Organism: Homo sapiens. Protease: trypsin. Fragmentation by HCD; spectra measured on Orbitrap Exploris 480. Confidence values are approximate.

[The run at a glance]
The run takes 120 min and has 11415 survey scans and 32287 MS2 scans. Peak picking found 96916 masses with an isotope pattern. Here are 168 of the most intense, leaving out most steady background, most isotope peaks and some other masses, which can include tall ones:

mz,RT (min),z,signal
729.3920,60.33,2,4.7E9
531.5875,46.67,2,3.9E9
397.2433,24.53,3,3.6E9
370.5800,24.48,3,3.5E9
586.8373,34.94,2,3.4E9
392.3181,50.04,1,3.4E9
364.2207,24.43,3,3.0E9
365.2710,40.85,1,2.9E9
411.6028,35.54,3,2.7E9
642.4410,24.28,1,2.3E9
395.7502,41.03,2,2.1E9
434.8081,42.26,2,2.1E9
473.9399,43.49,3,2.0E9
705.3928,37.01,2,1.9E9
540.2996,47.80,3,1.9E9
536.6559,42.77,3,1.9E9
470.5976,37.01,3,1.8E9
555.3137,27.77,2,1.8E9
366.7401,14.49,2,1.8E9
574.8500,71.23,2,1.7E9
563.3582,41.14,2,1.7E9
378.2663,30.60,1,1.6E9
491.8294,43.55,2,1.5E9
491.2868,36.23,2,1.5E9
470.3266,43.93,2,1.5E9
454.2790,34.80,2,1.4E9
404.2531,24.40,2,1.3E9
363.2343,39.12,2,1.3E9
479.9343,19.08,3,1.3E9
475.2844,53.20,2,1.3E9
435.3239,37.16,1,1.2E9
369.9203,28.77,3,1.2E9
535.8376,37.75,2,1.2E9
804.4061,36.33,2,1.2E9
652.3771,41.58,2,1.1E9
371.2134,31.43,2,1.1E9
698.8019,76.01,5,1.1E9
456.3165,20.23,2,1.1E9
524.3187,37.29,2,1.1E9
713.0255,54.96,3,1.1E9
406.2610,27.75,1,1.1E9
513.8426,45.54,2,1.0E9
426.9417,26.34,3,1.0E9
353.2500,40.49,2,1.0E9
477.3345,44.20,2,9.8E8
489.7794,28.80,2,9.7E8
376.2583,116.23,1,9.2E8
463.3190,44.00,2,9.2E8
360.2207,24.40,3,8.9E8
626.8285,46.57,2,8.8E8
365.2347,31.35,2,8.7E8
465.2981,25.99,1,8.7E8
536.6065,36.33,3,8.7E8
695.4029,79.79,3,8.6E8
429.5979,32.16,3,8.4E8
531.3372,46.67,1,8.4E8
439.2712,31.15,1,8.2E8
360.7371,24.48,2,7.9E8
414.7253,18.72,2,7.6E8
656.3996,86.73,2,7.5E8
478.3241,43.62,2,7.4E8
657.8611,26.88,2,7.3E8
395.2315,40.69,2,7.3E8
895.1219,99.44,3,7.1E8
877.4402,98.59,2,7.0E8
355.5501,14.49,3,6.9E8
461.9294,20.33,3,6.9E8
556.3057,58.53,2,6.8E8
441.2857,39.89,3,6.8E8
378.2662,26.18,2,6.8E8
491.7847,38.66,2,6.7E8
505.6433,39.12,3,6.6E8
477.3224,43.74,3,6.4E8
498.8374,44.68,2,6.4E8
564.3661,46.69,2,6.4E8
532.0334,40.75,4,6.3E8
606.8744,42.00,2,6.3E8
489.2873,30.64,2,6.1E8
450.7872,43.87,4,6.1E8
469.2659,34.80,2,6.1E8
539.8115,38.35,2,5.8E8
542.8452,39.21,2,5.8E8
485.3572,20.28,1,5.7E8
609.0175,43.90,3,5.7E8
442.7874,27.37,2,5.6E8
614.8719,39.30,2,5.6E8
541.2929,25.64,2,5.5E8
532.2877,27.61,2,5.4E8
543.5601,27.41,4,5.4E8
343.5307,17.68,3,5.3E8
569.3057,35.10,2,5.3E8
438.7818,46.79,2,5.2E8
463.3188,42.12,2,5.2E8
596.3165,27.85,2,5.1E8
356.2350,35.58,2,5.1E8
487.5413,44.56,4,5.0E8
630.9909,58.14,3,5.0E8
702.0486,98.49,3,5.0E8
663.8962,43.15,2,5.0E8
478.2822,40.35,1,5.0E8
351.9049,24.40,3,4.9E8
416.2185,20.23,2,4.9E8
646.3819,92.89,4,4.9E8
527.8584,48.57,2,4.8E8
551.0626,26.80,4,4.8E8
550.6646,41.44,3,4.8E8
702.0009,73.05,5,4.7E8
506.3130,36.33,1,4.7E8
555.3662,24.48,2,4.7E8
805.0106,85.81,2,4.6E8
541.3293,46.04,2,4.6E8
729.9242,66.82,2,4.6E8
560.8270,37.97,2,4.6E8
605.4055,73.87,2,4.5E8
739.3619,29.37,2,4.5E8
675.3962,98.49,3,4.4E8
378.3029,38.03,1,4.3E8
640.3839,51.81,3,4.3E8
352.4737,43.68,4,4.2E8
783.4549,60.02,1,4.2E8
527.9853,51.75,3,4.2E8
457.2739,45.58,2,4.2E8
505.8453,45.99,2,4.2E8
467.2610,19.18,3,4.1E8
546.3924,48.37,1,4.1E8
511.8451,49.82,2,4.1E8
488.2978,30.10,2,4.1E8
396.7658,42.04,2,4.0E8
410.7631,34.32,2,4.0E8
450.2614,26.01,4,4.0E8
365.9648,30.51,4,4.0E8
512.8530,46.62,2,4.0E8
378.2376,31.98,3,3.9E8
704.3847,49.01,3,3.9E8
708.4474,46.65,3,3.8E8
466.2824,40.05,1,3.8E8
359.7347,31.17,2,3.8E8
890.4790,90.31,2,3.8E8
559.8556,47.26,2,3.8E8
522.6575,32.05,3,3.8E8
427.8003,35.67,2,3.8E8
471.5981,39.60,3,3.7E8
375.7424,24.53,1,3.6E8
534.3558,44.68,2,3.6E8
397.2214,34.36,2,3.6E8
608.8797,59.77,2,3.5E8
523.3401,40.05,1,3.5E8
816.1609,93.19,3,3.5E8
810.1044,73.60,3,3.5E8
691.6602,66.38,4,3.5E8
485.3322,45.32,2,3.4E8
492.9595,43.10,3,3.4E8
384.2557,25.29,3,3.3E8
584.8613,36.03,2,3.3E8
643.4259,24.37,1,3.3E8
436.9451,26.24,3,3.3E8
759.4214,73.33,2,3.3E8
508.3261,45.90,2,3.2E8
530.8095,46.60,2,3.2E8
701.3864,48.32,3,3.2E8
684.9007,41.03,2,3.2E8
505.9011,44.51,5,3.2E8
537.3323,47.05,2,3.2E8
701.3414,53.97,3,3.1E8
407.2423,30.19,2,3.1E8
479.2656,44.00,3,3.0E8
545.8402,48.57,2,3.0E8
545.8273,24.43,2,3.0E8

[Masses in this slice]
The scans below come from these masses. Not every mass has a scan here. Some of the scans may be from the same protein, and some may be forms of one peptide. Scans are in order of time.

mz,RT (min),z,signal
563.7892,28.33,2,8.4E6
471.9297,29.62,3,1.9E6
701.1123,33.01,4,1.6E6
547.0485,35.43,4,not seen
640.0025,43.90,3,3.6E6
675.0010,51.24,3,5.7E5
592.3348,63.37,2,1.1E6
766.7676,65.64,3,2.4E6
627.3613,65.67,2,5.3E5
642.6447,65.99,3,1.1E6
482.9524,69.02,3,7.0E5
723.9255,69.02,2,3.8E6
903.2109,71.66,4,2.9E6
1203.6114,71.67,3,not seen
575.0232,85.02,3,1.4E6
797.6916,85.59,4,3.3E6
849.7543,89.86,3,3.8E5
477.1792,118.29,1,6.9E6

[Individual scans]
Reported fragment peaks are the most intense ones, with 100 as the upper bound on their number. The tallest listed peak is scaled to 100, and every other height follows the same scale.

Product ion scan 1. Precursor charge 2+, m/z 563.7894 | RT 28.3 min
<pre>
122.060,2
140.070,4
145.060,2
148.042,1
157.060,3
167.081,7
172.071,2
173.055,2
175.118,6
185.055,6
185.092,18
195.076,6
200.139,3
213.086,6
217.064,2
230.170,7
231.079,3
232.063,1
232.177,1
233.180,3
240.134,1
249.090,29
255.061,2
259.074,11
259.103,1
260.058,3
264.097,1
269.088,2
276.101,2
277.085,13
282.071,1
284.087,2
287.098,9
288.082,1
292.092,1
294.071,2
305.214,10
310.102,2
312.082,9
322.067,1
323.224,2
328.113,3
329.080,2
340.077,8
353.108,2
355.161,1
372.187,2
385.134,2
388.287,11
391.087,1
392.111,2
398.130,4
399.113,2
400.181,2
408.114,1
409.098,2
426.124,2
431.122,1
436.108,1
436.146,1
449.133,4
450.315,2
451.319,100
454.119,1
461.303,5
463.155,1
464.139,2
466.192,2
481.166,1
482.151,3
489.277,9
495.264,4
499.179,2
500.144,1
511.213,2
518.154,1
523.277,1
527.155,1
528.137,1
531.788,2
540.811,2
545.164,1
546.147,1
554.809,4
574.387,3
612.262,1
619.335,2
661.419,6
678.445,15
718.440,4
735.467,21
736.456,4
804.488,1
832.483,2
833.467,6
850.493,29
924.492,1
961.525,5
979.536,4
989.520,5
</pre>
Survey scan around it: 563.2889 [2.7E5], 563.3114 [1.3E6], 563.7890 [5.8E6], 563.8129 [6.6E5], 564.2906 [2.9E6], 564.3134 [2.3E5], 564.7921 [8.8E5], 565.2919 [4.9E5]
Fragment annotation: 451.319 is y1; 678.445 is y3; 735.467 is y4; 850.493 is y5; 979.536 is y6; 277.085 is b2; 392.111 is b3; 449.133 is b4; 661.419 is y3-NH3; 718.440 is y4-NH3; 832.483 is y5-H2O; 833.467 is y5-NH3; 961.525 is y6-H2O; 213.086 is b2-CH4SO; 259.074 is b2-H2O; 328.113 is b3-CH4SO; 385.134 is b4-CH4SO; 431.122 is b4-H2O; 499.179 is b5-CH4SO; 545.164 is b5-H2O; 546.147 is b5-NH3; 612.262 is b6-CH4SO; 249.090 is a2; 531.788 is precursor-CH4SO++; 145.060 is int(DG-CO); 172.071 is int(GN); 173.055 is int(DG); 287.098 is int(DGN); 400.181 is int(DGNI); 305.214 is whole tag
Candidates: {"M[Oxidation]EDGNIK[TMTpro]": "99%"}

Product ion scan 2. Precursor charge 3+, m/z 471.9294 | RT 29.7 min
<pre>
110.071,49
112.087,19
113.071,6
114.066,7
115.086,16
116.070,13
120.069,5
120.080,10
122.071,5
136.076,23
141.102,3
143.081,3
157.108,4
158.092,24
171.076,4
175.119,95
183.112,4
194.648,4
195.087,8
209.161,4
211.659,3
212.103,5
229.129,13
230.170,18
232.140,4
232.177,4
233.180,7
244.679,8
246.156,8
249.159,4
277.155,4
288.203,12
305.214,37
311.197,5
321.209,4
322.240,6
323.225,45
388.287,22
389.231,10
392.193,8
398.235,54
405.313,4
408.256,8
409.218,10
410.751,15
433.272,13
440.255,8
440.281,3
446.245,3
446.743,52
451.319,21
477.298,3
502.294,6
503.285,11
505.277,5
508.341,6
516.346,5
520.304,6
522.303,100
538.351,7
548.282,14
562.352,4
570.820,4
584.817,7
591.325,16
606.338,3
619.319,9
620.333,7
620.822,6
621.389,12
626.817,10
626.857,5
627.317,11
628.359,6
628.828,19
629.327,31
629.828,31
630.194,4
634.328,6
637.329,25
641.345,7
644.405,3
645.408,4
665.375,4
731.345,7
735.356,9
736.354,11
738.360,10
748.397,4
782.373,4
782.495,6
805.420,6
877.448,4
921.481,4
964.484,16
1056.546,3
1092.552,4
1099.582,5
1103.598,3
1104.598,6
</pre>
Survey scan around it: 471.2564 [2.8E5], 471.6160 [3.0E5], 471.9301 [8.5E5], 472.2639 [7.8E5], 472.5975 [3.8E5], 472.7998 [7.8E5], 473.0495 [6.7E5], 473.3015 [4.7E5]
Fragment annotation: 175.119 is y1; 246.156 is y2; 409.218 is y3; 522.303 is y4; 637.329 is y5; 433.272 is b1; 520.304 is b2; 389.231 is b4++; 446.743 is b5++; 503.285 is b6++; 584.817 is b7++; 620.333 is b8++; 157.108 is y1-H2O; 158.092 is y1-NH3; 229.129 is y2-NH3; 392.193 is y3-NH3; 505.277 is y4-NH3; 877.448 is y7-NH3; 964.484 is y8-NH3; 502.294 is b2-H2O; 548.282 is int(RN[Deamidated]LY); 112.087 is imm. R-NH3; 136.076 is imm. Y; 305.214 is whole tag
Candidates: {"[TMTpro]-QSTRN[Deamidated]LYAR": "99%"}

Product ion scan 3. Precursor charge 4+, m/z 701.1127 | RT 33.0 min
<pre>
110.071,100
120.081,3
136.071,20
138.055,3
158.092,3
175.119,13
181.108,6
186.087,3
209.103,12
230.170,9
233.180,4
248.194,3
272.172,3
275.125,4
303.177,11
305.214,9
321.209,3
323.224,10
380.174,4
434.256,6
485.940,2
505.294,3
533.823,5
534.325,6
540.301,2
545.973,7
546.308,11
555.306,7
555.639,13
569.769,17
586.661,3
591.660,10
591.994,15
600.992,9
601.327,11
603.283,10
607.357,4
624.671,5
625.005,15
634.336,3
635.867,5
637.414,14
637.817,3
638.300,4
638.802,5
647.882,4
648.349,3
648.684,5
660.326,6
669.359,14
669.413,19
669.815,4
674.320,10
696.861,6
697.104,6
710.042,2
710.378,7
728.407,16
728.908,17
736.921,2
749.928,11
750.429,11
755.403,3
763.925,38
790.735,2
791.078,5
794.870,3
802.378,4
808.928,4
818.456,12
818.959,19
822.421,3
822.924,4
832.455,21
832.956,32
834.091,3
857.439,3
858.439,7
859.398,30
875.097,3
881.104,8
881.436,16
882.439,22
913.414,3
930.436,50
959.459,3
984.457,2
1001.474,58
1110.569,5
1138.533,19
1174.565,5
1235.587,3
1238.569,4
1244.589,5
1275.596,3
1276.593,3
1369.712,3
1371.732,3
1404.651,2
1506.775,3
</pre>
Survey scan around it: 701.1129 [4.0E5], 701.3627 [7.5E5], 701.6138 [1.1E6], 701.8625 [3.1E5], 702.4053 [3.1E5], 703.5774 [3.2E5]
Fragment annotation: 175.119 is y1; 303.177 is y3; 603.283 is y6; 674.320 is y7; 802.378 is y8; 859.398 is y9; 930.436 is y10; 1001.474 is y11; 1138.533 is y12; 569.769 is y12++; 1275.596 is y13; 638.300 is y13++; 794.870 is y17++; 434.256 is b1; 505.294 is b2; 634.336 is b3; 533.823 is b4++; 607.357 is b5++; 635.867 is b6++; 728.407 is b8++; 763.925 is b9++; 832.455 is b10++; 555.306 is b10+++; 600.992 is b11+++; 624.671 is b12+++; 648.349 is b13+++; 710.042 is b15+++; 790.735 is b18+++; 857.439 is b20+++; 158.092 is y1-NH3; 913.414 is y10-NH3; 696.861 is precursor-NH3++++; 181.108 is int(AH-CO); 186.087 is int(GQ); 209.103 is int(AH); 275.125 is int(HH); 110.071 is imm. H; 120.081 is imm. F; 305.214 is whole tag; 534.325 is b4++ iso1; 555.639 is b10+++ iso1; 601.327 is b11+++ iso1; 638.802 is y13++ iso1; 648.684 is b13+++ iso1; 728.908 is b8++ iso1; 832.956 is b10++ iso1; 1276.593 is y13 iso1
Candidates: {"[TMTpro]-EAEK[TMTpro]FGQGAHHAAGQAGNEAGR": "99%"}

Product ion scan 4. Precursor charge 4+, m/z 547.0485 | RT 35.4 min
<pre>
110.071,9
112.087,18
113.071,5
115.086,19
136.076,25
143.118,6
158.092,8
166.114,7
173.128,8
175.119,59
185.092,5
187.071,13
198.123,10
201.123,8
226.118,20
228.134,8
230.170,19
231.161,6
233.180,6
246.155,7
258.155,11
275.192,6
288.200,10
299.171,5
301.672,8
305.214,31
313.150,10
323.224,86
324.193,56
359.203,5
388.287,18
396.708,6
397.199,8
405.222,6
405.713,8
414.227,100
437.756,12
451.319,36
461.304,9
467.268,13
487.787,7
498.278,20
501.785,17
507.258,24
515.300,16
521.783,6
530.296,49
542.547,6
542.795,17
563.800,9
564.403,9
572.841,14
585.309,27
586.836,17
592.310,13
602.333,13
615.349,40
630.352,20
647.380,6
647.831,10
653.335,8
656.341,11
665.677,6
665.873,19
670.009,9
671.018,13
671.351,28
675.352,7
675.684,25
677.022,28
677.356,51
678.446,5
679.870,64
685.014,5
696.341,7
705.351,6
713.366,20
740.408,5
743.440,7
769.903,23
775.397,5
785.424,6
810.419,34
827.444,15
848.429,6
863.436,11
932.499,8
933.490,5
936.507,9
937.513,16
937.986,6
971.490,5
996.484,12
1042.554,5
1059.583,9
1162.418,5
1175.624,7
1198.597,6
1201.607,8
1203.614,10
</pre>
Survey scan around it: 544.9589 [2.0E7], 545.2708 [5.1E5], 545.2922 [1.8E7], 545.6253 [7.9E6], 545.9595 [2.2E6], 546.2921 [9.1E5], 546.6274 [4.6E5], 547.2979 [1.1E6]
Fragment annotation: 175.119 is y1; 166.114 is y2++; 515.300 is y4; 258.155 is y4++; 602.333 is y5; 301.672 is y5++; 827.444 is y7; 414.227 is y7++; 507.258 is y9++; 563.800 is y10++; 592.310 is y11++; 656.341 is y12++; 713.366 is y13++; 769.903 is y14++; 231.161 is b1++; 647.380 is b3; 324.193 is b3++; 437.756 is b5++; 501.785 is b6++; 1059.583 is b7; 530.296 is b7++; 586.836 is b8++; 615.349 is b9++; 679.870 is b10++; 671.018 is b16+++; 158.092 is y1-NH3; 498.278 is y4-NH3; 585.309 is y5-NH3; 810.419 is y7-NH3; 405.222 is y7-H2O++; 405.713 is y7-NH3++; 996.484 is y9-NH3; 647.831 is y12-NH3++; 630.352 is b3-NH3; 743.440 is b4-NH3; 1042.554 is b7-NH3; 521.783 is b7-NH3++; 671.351 is b10-NH3++; 542.547 is precursor-H2O++++; 542.795 is precursor-NH3++++; 185.092 is int(SP); 187.071 is int(AD); 198.123 is int(PQ-CO); 226.118 is int(PQ); 228.134 is int(LN); 299.171 is int(QGI); 313.150 is int(PQS); 653.335 is int(PQSPSR); 112.087 is imm. R-NH3; 305.214 is whole tag
Candidates: {"[TMTpro]-RADLNQGIGEPQSPSRR": "99%"}

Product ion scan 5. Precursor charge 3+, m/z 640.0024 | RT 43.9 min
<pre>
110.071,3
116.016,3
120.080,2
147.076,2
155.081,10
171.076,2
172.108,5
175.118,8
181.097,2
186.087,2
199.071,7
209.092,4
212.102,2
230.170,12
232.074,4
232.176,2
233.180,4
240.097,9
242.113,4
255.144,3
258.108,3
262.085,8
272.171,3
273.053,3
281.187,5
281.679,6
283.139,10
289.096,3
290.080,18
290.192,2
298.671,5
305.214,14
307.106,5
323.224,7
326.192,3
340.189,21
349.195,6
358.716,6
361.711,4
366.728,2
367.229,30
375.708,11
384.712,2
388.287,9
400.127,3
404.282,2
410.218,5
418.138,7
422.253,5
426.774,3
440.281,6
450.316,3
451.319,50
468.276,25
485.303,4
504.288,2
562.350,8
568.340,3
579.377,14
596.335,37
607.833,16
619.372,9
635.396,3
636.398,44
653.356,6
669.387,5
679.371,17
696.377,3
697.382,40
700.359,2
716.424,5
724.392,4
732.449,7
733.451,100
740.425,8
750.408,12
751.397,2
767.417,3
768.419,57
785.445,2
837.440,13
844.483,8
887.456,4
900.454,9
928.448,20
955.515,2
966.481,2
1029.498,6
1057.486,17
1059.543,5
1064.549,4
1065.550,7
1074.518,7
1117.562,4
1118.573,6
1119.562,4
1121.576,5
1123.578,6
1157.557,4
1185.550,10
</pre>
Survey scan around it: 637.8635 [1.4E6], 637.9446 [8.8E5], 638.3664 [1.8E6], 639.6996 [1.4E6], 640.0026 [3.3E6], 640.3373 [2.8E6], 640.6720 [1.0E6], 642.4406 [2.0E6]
Fragment annotation: 451.319 is y1; 579.377 is y2; 290.192 is y2++; 636.398 is y3; 733.451 is y4; 367.229 is y4++; 468.276 is b1; 596.335 is b2; 697.382 is b3; 768.419 is b4; 928.448 is b5; 1057.486 is b6; 1185.550 is b7; 562.350 is y2-NH3; 281.679 is y2-NH3++; 619.372 is y3-NH3; 716.424 is y4-NH3; 358.716 is y4-NH3++; 844.483 is y5-NH3; 679.371 is b3-H2O; 750.408 is b4-H2O; 751.397 is b4-NH3; 440.281 is a1; 568.340 is a2; 669.387 is a3; 740.425 is a4; 900.454 is a5; 1029.498 is a6; 1157.557 is a7; 155.081 is int(PG); 186.087 is int(GQ); 232.074 is int(AC[Carbamidomethyl]); 240.097 is int(EQ-H2O); 258.108 is int(EQ); 262.085 is int(C[Carbamidomethyl]E-CO); 283.139 is int(QPG); 290.080 is int(C[Carbamidomethyl]E); 400.127 is int(C[Carbamidomethyl]EQ-H2O); 418.138 is int(C[Carbamidomethyl]EQ); 305.214 is whole tag
Candidates: {"[TMTpro]-YQTAC[Carbamidomethyl]EQPGQK[TMTpro]": "99%"}

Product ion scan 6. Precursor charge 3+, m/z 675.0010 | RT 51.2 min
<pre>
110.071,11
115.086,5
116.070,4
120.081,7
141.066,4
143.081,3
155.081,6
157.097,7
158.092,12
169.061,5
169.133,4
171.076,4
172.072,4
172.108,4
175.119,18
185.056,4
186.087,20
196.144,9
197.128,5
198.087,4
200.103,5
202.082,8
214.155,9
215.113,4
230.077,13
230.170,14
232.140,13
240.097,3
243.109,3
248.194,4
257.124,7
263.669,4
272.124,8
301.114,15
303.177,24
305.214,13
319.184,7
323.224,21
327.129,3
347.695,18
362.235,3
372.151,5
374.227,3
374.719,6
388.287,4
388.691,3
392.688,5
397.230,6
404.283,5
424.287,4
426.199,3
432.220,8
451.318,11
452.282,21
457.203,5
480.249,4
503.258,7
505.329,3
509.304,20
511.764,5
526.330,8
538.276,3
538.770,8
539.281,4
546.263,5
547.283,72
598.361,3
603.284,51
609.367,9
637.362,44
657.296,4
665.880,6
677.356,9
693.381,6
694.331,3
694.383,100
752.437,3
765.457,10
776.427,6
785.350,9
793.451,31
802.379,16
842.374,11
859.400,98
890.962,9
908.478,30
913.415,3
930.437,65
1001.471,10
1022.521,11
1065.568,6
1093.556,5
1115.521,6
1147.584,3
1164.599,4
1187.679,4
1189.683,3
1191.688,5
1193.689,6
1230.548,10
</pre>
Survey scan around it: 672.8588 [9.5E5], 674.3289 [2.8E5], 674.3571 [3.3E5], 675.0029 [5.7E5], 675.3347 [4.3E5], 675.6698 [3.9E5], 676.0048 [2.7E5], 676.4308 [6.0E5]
Fragment annotation: 175.119 is y1; 232.140 is y2; 303.177 is y3; 432.220 is y4; 546.263 is y5; 603.284 is y6; 802.379 is y8; 859.400 is y9; 930.437 is y10; 1001.471 is y11; 1115.521 is y12; 1230.548 is y13; 452.282 is b1; 509.304 is b2; 637.362 is b3; 694.383 is b4; 793.451 is b5; 908.478 is b6; 1022.521 is b7; 1093.556 is b8; 1164.599 is b9; 158.092 is y1-NH3; 215.113 is y2-NH3; 657.296 is y7-NH3; 785.350 is y8-NH3; 392.688 is y8-H2O++; 842.374 is y9-NH3; 913.415 is y10-NH3; 677.356 is b4-NH3; 776.427 is b5-NH3; 424.287 is a1; 609.367 is a3; 765.457 is a5; 1065.568 is a8; 115.086 is int(AA-CO); 143.081 is int(AA); 157.097 is int(GV); 172.072 is int(GN); 172.108 is int(QA-CO); 186.087 is int(GQ); 200.103 is int(QA); 202.082 is int(DN-CO); 230.077 is int(DN); 243.109 is int(GQG); 257.124 is int(NAA); 272.124 is int(GVD); 301.114 is int(DNA); 372.151 is int(DNAA); 120.081 is imm. F; 305.214 is whole tag
Candidates: {"[TMTpro]-FGQGVDNAAGQAGNEAGR": "99%"}

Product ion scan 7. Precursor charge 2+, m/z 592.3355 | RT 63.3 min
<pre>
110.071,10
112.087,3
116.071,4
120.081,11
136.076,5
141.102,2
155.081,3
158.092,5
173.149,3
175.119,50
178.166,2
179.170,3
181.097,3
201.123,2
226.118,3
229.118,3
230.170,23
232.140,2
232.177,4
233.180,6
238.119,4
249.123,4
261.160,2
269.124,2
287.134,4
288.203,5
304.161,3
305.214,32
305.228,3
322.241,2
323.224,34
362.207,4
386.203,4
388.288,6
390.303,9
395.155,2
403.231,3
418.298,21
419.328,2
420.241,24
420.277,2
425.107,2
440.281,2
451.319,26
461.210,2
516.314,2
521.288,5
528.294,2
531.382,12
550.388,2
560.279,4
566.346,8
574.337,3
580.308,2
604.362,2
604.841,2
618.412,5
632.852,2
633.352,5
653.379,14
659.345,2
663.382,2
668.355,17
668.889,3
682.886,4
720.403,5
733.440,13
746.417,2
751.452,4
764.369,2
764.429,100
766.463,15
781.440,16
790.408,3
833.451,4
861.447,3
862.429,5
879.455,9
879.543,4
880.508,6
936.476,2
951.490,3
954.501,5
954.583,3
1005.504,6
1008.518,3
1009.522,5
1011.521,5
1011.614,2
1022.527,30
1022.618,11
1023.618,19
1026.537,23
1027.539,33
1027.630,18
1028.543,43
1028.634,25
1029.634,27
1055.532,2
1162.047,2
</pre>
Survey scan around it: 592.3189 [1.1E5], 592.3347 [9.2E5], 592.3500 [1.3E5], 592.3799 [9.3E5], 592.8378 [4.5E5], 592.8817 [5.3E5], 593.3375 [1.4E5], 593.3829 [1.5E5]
Fragment annotation: 175.119 is y1; 304.161 is y2; 403.231 is y3; 516.314 is y4; 663.382 is y5; 764.429 is y6; 420.241 is b1; 521.288 is b2; 668.355 is b3; 781.440 is b4; 880.508 is b5; 158.092 is y1-NH3; 287.134 is y2-NH3; 386.203 is y3-NH3; 746.417 is y6-H2O; 362.207 is int(TFL); 112.087 is imm. R-NH3; 120.081 is imm. F; 305.214 is whole tag
Candidates: {"[TMTpro]-DTFLVER": "99%"}

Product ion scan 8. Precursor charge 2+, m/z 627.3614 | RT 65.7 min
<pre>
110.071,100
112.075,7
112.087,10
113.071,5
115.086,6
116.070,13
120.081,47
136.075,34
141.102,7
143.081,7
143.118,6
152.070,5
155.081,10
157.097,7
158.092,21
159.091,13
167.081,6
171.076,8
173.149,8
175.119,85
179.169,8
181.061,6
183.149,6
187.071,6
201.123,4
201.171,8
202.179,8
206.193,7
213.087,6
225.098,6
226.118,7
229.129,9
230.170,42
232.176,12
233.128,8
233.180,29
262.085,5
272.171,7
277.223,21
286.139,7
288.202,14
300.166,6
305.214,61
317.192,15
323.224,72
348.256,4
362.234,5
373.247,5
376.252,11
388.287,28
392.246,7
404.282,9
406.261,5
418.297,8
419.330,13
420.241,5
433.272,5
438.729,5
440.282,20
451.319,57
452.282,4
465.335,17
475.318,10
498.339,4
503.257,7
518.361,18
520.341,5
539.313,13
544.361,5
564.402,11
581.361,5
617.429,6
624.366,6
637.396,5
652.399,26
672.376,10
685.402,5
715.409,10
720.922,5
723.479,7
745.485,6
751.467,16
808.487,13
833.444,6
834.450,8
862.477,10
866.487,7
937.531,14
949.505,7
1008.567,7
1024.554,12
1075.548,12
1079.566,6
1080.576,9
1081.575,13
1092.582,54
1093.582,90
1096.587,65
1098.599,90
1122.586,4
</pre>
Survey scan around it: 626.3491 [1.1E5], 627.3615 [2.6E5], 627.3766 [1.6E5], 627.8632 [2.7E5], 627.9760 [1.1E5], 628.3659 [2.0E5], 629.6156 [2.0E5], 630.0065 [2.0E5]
Fragment annotation: 175.119 is y1; 317.192 is y3; 503.257 is y5; 715.409 is y7; 862.477 is y8; 392.246 is b1; 539.313 is b2; 652.399 is b3; 751.467 is b4; 808.487 is b5; 937.531 is b6; 1008.567 is b7; 158.092 is y1-NH3; 229.129 is y2-NH3; 300.166 is y3-NH3; 112.087 is imm. R-NH3; 120.081 is imm. F; 305.214 is whole tag
Candidates: {"[TMTpro]-SFLVGEAAR": "99%"}

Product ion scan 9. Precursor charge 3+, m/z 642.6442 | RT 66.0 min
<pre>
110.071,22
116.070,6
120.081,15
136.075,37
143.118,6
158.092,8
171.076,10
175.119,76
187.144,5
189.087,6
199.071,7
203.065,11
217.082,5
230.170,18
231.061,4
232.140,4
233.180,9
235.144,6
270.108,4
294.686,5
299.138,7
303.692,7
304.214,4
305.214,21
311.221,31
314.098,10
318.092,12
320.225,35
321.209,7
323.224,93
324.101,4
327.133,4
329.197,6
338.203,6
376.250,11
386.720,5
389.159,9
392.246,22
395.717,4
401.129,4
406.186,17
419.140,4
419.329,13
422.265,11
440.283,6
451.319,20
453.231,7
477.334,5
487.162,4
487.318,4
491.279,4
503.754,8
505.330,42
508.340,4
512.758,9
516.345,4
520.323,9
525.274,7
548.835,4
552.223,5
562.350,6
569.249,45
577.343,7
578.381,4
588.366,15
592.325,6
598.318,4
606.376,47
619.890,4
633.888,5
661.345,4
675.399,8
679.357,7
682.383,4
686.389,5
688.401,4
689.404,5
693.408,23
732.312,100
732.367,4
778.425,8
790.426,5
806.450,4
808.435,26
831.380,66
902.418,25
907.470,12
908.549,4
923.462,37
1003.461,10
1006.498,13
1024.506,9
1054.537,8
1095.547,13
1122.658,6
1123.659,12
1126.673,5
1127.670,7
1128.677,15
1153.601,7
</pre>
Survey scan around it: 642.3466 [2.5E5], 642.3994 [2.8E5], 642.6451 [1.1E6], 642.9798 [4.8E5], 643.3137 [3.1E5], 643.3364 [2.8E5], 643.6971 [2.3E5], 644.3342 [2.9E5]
Fragment annotation: 175.119 is y1; 406.186 is y3; 569.249 is y4; 732.312 is y5; 831.380 is y6; 902.418 is y7; 392.246 is b1; 505.330 is b2; 606.376 is b3; 693.408 is b4; 1024.506 is b7; 1095.547 is b8; 158.092 is y1-NH3; 389.159 is y3-NH3; 552.223 is y4-NH3; 487.318 is b2-H2O; 588.366 is b3-H2O; 675.399 is b4-H2O; 1006.498 is b7-H2O; 477.334 is a2; 578.381 is a3; 171.076 is int(TS-H2O); 189.087 is int(TS); 199.071 is int(SE-H2O); 203.065 is int(DS); 217.082 is int(SE); 299.138 is int(YY-CO); 324.101 is int(YC[Carbamidomethyl]); 327.133 is int(YY); 419.140 is int(SEDS); 487.162 is int(YYC[Carbamidomethyl]); 136.075 is imm. Y; 305.214 is whole tag
Candidates: {"[TMTpro]-SLTSEDSAVYYC[Carbamidomethyl]AR": "90%", "[TMTpro]-SLTSDESAVYYC[Carbamidomethyl]AR": "10%"}
The order of two neighbouring residues is in doubt.

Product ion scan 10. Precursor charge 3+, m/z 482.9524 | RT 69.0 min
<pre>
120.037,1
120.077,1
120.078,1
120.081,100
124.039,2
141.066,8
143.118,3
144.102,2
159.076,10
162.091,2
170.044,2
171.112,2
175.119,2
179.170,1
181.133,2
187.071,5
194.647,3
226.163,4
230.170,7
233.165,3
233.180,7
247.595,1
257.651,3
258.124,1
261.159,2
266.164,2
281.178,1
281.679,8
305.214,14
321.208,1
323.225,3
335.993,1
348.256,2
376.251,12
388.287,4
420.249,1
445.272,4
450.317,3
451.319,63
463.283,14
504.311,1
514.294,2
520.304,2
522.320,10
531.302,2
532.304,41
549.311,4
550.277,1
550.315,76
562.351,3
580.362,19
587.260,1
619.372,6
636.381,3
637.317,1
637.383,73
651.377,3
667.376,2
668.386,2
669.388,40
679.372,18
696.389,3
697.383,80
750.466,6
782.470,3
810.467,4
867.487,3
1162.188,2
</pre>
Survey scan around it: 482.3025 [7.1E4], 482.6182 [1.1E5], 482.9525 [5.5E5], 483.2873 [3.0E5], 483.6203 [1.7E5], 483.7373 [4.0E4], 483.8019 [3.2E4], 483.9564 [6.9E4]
Fragment annotation: 451.319 is y1; 226.163 is y1++; 580.362 is y2; 637.383 is y3; 750.466 is y4; 376.251 is b1; 463.283 is b2; 550.315 is b3; 697.383 is b4; 810.467 is b5; 867.487 is b6; 562.351 is y2-H2O; 281.679 is y2-H2O++; 619.372 is y3-H2O; 445.272 is b2-H2O; 532.304 is b3-H2O; 679.372 is b4-H2O; 348.256 is a1; 522.320 is a3; 669.388 is a4; 782.470 is a5; 143.118 is int(LG-CO); 159.076 is int(GE-CO); 171.112 is int(LG); 187.071 is int(GE); 233.165 is int(FL-CO); 261.159 is int(FL); 120.081 is imm. F; 305.214 is whole tag
Candidates: {"[TMTpro]-ASSFLGEK[TMTpro]": "99%"}

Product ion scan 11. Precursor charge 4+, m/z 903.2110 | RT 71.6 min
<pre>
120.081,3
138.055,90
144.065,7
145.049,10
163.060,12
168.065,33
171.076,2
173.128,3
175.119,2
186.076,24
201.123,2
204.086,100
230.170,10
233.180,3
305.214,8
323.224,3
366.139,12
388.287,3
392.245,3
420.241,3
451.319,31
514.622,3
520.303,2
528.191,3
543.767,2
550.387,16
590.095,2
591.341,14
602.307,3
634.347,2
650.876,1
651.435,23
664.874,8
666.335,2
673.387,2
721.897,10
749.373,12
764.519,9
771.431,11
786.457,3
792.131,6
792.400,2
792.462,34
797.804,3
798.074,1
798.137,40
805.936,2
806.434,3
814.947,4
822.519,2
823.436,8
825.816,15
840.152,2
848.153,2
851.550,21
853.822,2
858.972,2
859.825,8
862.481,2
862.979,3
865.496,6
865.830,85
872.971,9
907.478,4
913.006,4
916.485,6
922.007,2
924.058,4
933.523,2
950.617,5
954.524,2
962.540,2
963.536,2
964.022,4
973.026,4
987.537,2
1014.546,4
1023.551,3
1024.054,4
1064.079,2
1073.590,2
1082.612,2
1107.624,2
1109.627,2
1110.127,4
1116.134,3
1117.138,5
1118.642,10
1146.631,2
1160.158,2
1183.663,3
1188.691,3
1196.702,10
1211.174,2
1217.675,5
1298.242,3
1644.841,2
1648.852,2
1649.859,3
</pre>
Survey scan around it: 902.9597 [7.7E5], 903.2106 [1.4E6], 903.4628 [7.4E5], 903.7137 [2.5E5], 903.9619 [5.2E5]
Fragment annotation: 451.319 is y1; 550.387 is y2; 651.435 is y3; 764.519 is y4; 851.550 is y5; 950.617 is y6; 822.519 is y9++; 392.245 is b1; 520.303 is b2; 634.347 is b3; 749.373 is b4; 591.341 is b5++; 664.874 is b6++; 721.897 is b7++; 771.431 is b8++; 814.947 is b9++; 922.007 is b11++; 805.936 is b9-H2O++; 806.434 is b9-NH3++; 862.481 is b10-H2O++; 862.979 is b10-NH3++; 913.006 is b11-H2O++; 962.540 is b12-H2O++; 138.055 is ox HexNAc fragment; 144.065 is ox HexNAc fragment; 168.065 is ox HexNAc-2H2O; 186.076 is ox HexNAc-H2O; 204.086 is ox HexNAc; 366.139 is ox HexHexNAc; 528.191 is ox Hex2HexNAc; 798.137 is Y0+++; 865.830 is Y1+++; 933.523 is Y2+++; 987.537 is Y3+++; 1196.702 is Y0++; 1298.242 is Y1++; 173.128 is int(SL-CO); 201.123 is int(SL); 120.081 is imm. F; 305.214 is whole tag
Candidates: {"[TMTpro]-SQNDK[TMTpro]FN[Glycan:HexNAc2Hex5]VSLTVK[TMTpro] isolated at M+1": "90%"}

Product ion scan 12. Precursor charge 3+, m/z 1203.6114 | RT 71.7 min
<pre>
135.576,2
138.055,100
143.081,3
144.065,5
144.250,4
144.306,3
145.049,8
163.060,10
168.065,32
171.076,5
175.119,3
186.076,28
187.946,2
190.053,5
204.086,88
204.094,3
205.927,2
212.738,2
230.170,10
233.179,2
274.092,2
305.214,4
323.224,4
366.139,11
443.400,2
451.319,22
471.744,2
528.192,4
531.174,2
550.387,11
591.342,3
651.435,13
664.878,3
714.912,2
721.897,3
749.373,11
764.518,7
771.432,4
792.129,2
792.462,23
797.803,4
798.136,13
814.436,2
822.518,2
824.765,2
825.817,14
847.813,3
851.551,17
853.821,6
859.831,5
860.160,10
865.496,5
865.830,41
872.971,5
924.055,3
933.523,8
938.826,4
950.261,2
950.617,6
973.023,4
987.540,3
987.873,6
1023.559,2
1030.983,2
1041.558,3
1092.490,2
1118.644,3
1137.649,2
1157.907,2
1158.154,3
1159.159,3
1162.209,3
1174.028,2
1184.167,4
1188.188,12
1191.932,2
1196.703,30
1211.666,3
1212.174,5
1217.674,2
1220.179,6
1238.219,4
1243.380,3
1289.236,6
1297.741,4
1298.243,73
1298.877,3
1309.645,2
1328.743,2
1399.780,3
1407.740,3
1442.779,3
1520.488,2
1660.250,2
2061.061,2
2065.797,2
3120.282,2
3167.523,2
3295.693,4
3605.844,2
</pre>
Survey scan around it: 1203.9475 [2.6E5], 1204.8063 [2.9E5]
Fragment annotation: 451.319 is y1; 550.387 is y2; 651.435 is y3; 764.518 is y4; 851.551 is y5; 950.617 is y6; 822.518 is y9++; 749.373 is b4; 591.342 is b5++; 1328.743 is b6; 664.878 is b6++; 1442.779 is b7; 721.897 is b7++; 771.432 is b8++; 138.055 is ox HexNAc fragment; 144.065 is ox HexNAc fragment; 168.065 is ox HexNAc-2H2O; 186.076 is ox HexNAc-H2O; 204.086 is ox HexNAc; 366.139 is ox HexHexNAc; 528.192 is ox Hex2HexNAc; 798.136 is Y0+++; 865.830 is Y1+++; 933.523 is Y2+++; 987.540 is Y3+++; 1041.558 is Y4+++; 1196.703 is Y0++; 1298.243 is Y1++; 1399.780 is Y2++; 305.214 is whole tag; 987.873 is Y3+++ iso1
Candidates: {"[TMTpro]-SQNDK[TMTpro]FN[Glycan:HexNAc2Hex5]VSLTVK[TMTpro]": "90%"}

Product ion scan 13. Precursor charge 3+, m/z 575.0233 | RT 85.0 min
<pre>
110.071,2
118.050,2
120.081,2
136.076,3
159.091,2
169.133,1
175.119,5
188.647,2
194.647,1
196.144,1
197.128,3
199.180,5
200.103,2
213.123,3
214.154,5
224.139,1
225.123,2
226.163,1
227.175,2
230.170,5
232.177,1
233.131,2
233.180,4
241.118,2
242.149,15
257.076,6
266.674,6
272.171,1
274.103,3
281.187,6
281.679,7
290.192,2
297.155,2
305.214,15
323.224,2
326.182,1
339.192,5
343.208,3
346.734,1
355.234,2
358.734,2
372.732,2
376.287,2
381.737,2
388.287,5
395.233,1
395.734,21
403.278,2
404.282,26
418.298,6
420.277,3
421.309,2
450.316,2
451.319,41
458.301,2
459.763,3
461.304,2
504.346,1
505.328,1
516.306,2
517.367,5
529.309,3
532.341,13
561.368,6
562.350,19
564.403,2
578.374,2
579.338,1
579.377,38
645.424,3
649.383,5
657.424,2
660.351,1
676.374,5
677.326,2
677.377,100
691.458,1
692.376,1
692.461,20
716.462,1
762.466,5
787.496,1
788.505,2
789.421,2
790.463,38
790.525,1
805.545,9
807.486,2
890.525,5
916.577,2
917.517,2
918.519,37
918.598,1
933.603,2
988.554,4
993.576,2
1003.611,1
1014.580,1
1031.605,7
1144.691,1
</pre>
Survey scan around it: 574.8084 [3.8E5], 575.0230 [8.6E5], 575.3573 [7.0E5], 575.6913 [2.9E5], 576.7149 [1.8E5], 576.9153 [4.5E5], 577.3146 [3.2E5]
Fragment annotation: 451.319 is y1; 226.163 is y1++; 564.403 is y2; 692.461 is y3; 346.734 is y3++; 805.545 is y4; 403.278 is y4++; 532.341 is y8+++; 561.368 is b2; 281.187 is b2++; 918.519 is b5; 459.763 is b5++; 1031.605 is b6; 516.306 is b6++; 916.577 is y5-H2O; 1144.691 is y7-H2O; 1014.580 is b6-NH3; 890.525 is a5; 1003.611 is a6; 355.234 is int(LQI); 790.463 is int(K[TMTpro]EVE); 305.214 is whole tag
Candidates: {"QK[TMTpro]EVELQIK[TMTpro]": "75%"}

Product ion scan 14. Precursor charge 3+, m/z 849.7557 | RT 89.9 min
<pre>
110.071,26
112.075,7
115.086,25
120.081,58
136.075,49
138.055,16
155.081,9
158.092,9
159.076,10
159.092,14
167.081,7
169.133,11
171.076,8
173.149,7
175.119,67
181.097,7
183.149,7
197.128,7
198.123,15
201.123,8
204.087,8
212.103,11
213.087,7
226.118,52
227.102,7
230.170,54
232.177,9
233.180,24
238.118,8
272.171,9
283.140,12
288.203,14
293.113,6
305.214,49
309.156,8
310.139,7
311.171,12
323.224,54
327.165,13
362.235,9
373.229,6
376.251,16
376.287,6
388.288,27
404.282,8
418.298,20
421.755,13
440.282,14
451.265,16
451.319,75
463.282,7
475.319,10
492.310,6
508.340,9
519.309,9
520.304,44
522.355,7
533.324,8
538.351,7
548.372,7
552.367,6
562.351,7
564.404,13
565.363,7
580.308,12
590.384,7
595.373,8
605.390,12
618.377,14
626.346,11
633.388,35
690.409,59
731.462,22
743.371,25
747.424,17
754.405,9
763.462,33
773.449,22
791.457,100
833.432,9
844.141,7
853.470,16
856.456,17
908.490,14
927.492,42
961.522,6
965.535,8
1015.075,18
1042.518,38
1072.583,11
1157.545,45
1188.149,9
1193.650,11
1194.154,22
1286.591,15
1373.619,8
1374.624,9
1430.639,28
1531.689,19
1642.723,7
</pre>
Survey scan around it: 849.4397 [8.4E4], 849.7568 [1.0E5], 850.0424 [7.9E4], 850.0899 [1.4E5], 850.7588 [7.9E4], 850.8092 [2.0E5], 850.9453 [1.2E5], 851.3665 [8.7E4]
Fragment annotation: 175.119 is y1; 288.203 is y2; 451.265 is y3; 580.308 is y4; 743.371 is y5; 856.456 is y6; 927.492 is y7; 1042.518 is y8; 1157.545 is y9; 1286.591 is y10; 1373.619 is y11; 1430.639 is y12; 1531.689 is y13; 362.235 is b1; 520.304 is b3; 633.388 is b4; 690.409 is b5; 791.457 is b6; 158.092 is y1-NH3; 1642.723 is y14-NH3; 773.449 is b6-H2O; 492.310 is a3; 605.390 is a4; 763.462 is a6; 309.156 is int(TPQ-H2O); 327.165 is int(TPQ); 136.075 is imm. Y; 305.214 is whole tag; 1374.624 is y11 iso1
Candidates: {"[TMTpro]-GGTLGTPQTGSEN[Deamidated]DALYEYLR": "99%"}

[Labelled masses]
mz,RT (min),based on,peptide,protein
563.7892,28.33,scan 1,M[Oxidation]EDGNIK[TMTpro],ITGA1
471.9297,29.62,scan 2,[TMTpro]-QSTRN[Deamidated]LYAR,SULF1
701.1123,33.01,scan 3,[TMTpro]-EAEK[TMTpro]FGQGAHHAAGQAGNEAGR,SBSN
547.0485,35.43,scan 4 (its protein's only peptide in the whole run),[TMTpro]-RADLNQGIGEPQSPSRR,EFHD2 (rests on one peptide)
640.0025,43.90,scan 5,[TMTpro]-YQTAC[Carbamidomethyl]EQPGQK[TMTpro],SULF1
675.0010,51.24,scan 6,[TMTpro]-FGQGVDNAAGQAGNEAGR,SBSN
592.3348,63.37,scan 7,[TMTpro]-DTFLVER,SULF1
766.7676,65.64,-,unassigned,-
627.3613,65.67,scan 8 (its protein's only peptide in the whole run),[TMTpro]-SFLVGEAAR,ACOX1 (rests on one peptide)
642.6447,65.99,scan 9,[TMTpro]-SLTSEDSAVYYC[Carbamidomethyl]AR,-
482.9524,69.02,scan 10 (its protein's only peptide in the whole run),[TMTpro]-ASSFLGEK[TMTpro],C4B (rests on one peptide)
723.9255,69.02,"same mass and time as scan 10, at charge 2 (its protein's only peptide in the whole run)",[TMTpro]-ASSFLGEK[TMTpro],C4B (rests on one peptide)
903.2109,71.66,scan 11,[TMTpro]-SQNDK[TMTpro]FN[Glycan:HexNAc2Hex5]VSLTVK[TMTpro] isolated at M+1,ITGA1
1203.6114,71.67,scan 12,[TMTpro]-SQNDK[TMTpro]FN[Glycan:HexNAc2Hex5]VSLTVK[TMTpro],ITGA1
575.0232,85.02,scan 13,QK[TMTpro]EVELQIK[TMTpro] (uncertain),-
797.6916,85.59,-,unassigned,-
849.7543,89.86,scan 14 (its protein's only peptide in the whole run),[TMTpro]-GGTLGTPQTGSEN[Deamidated]DALYEYLR,CLEC3B (rests on one peptide)
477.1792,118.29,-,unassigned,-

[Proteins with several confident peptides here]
- Scans 1, 11 and 12: 2 peptides of Integrin alpha-1 (ITGA1, P56199). These scans cover residues 470-476 and 834-846 of its 1179 residues.
- Scans 2, 5 and 7: 3 peptides of Extracellular sulfatase Sulf-1 (SULF1, Q8IWU6). These scans cover residues 409-415, 450-460 and 487-495 of its 871 residues.
- Scans 3 and 6: 2 peptides of Suprabasin (SBSN, Q6UWP8). These scans cover residues 152-169 and 238-259 of its 590 residues.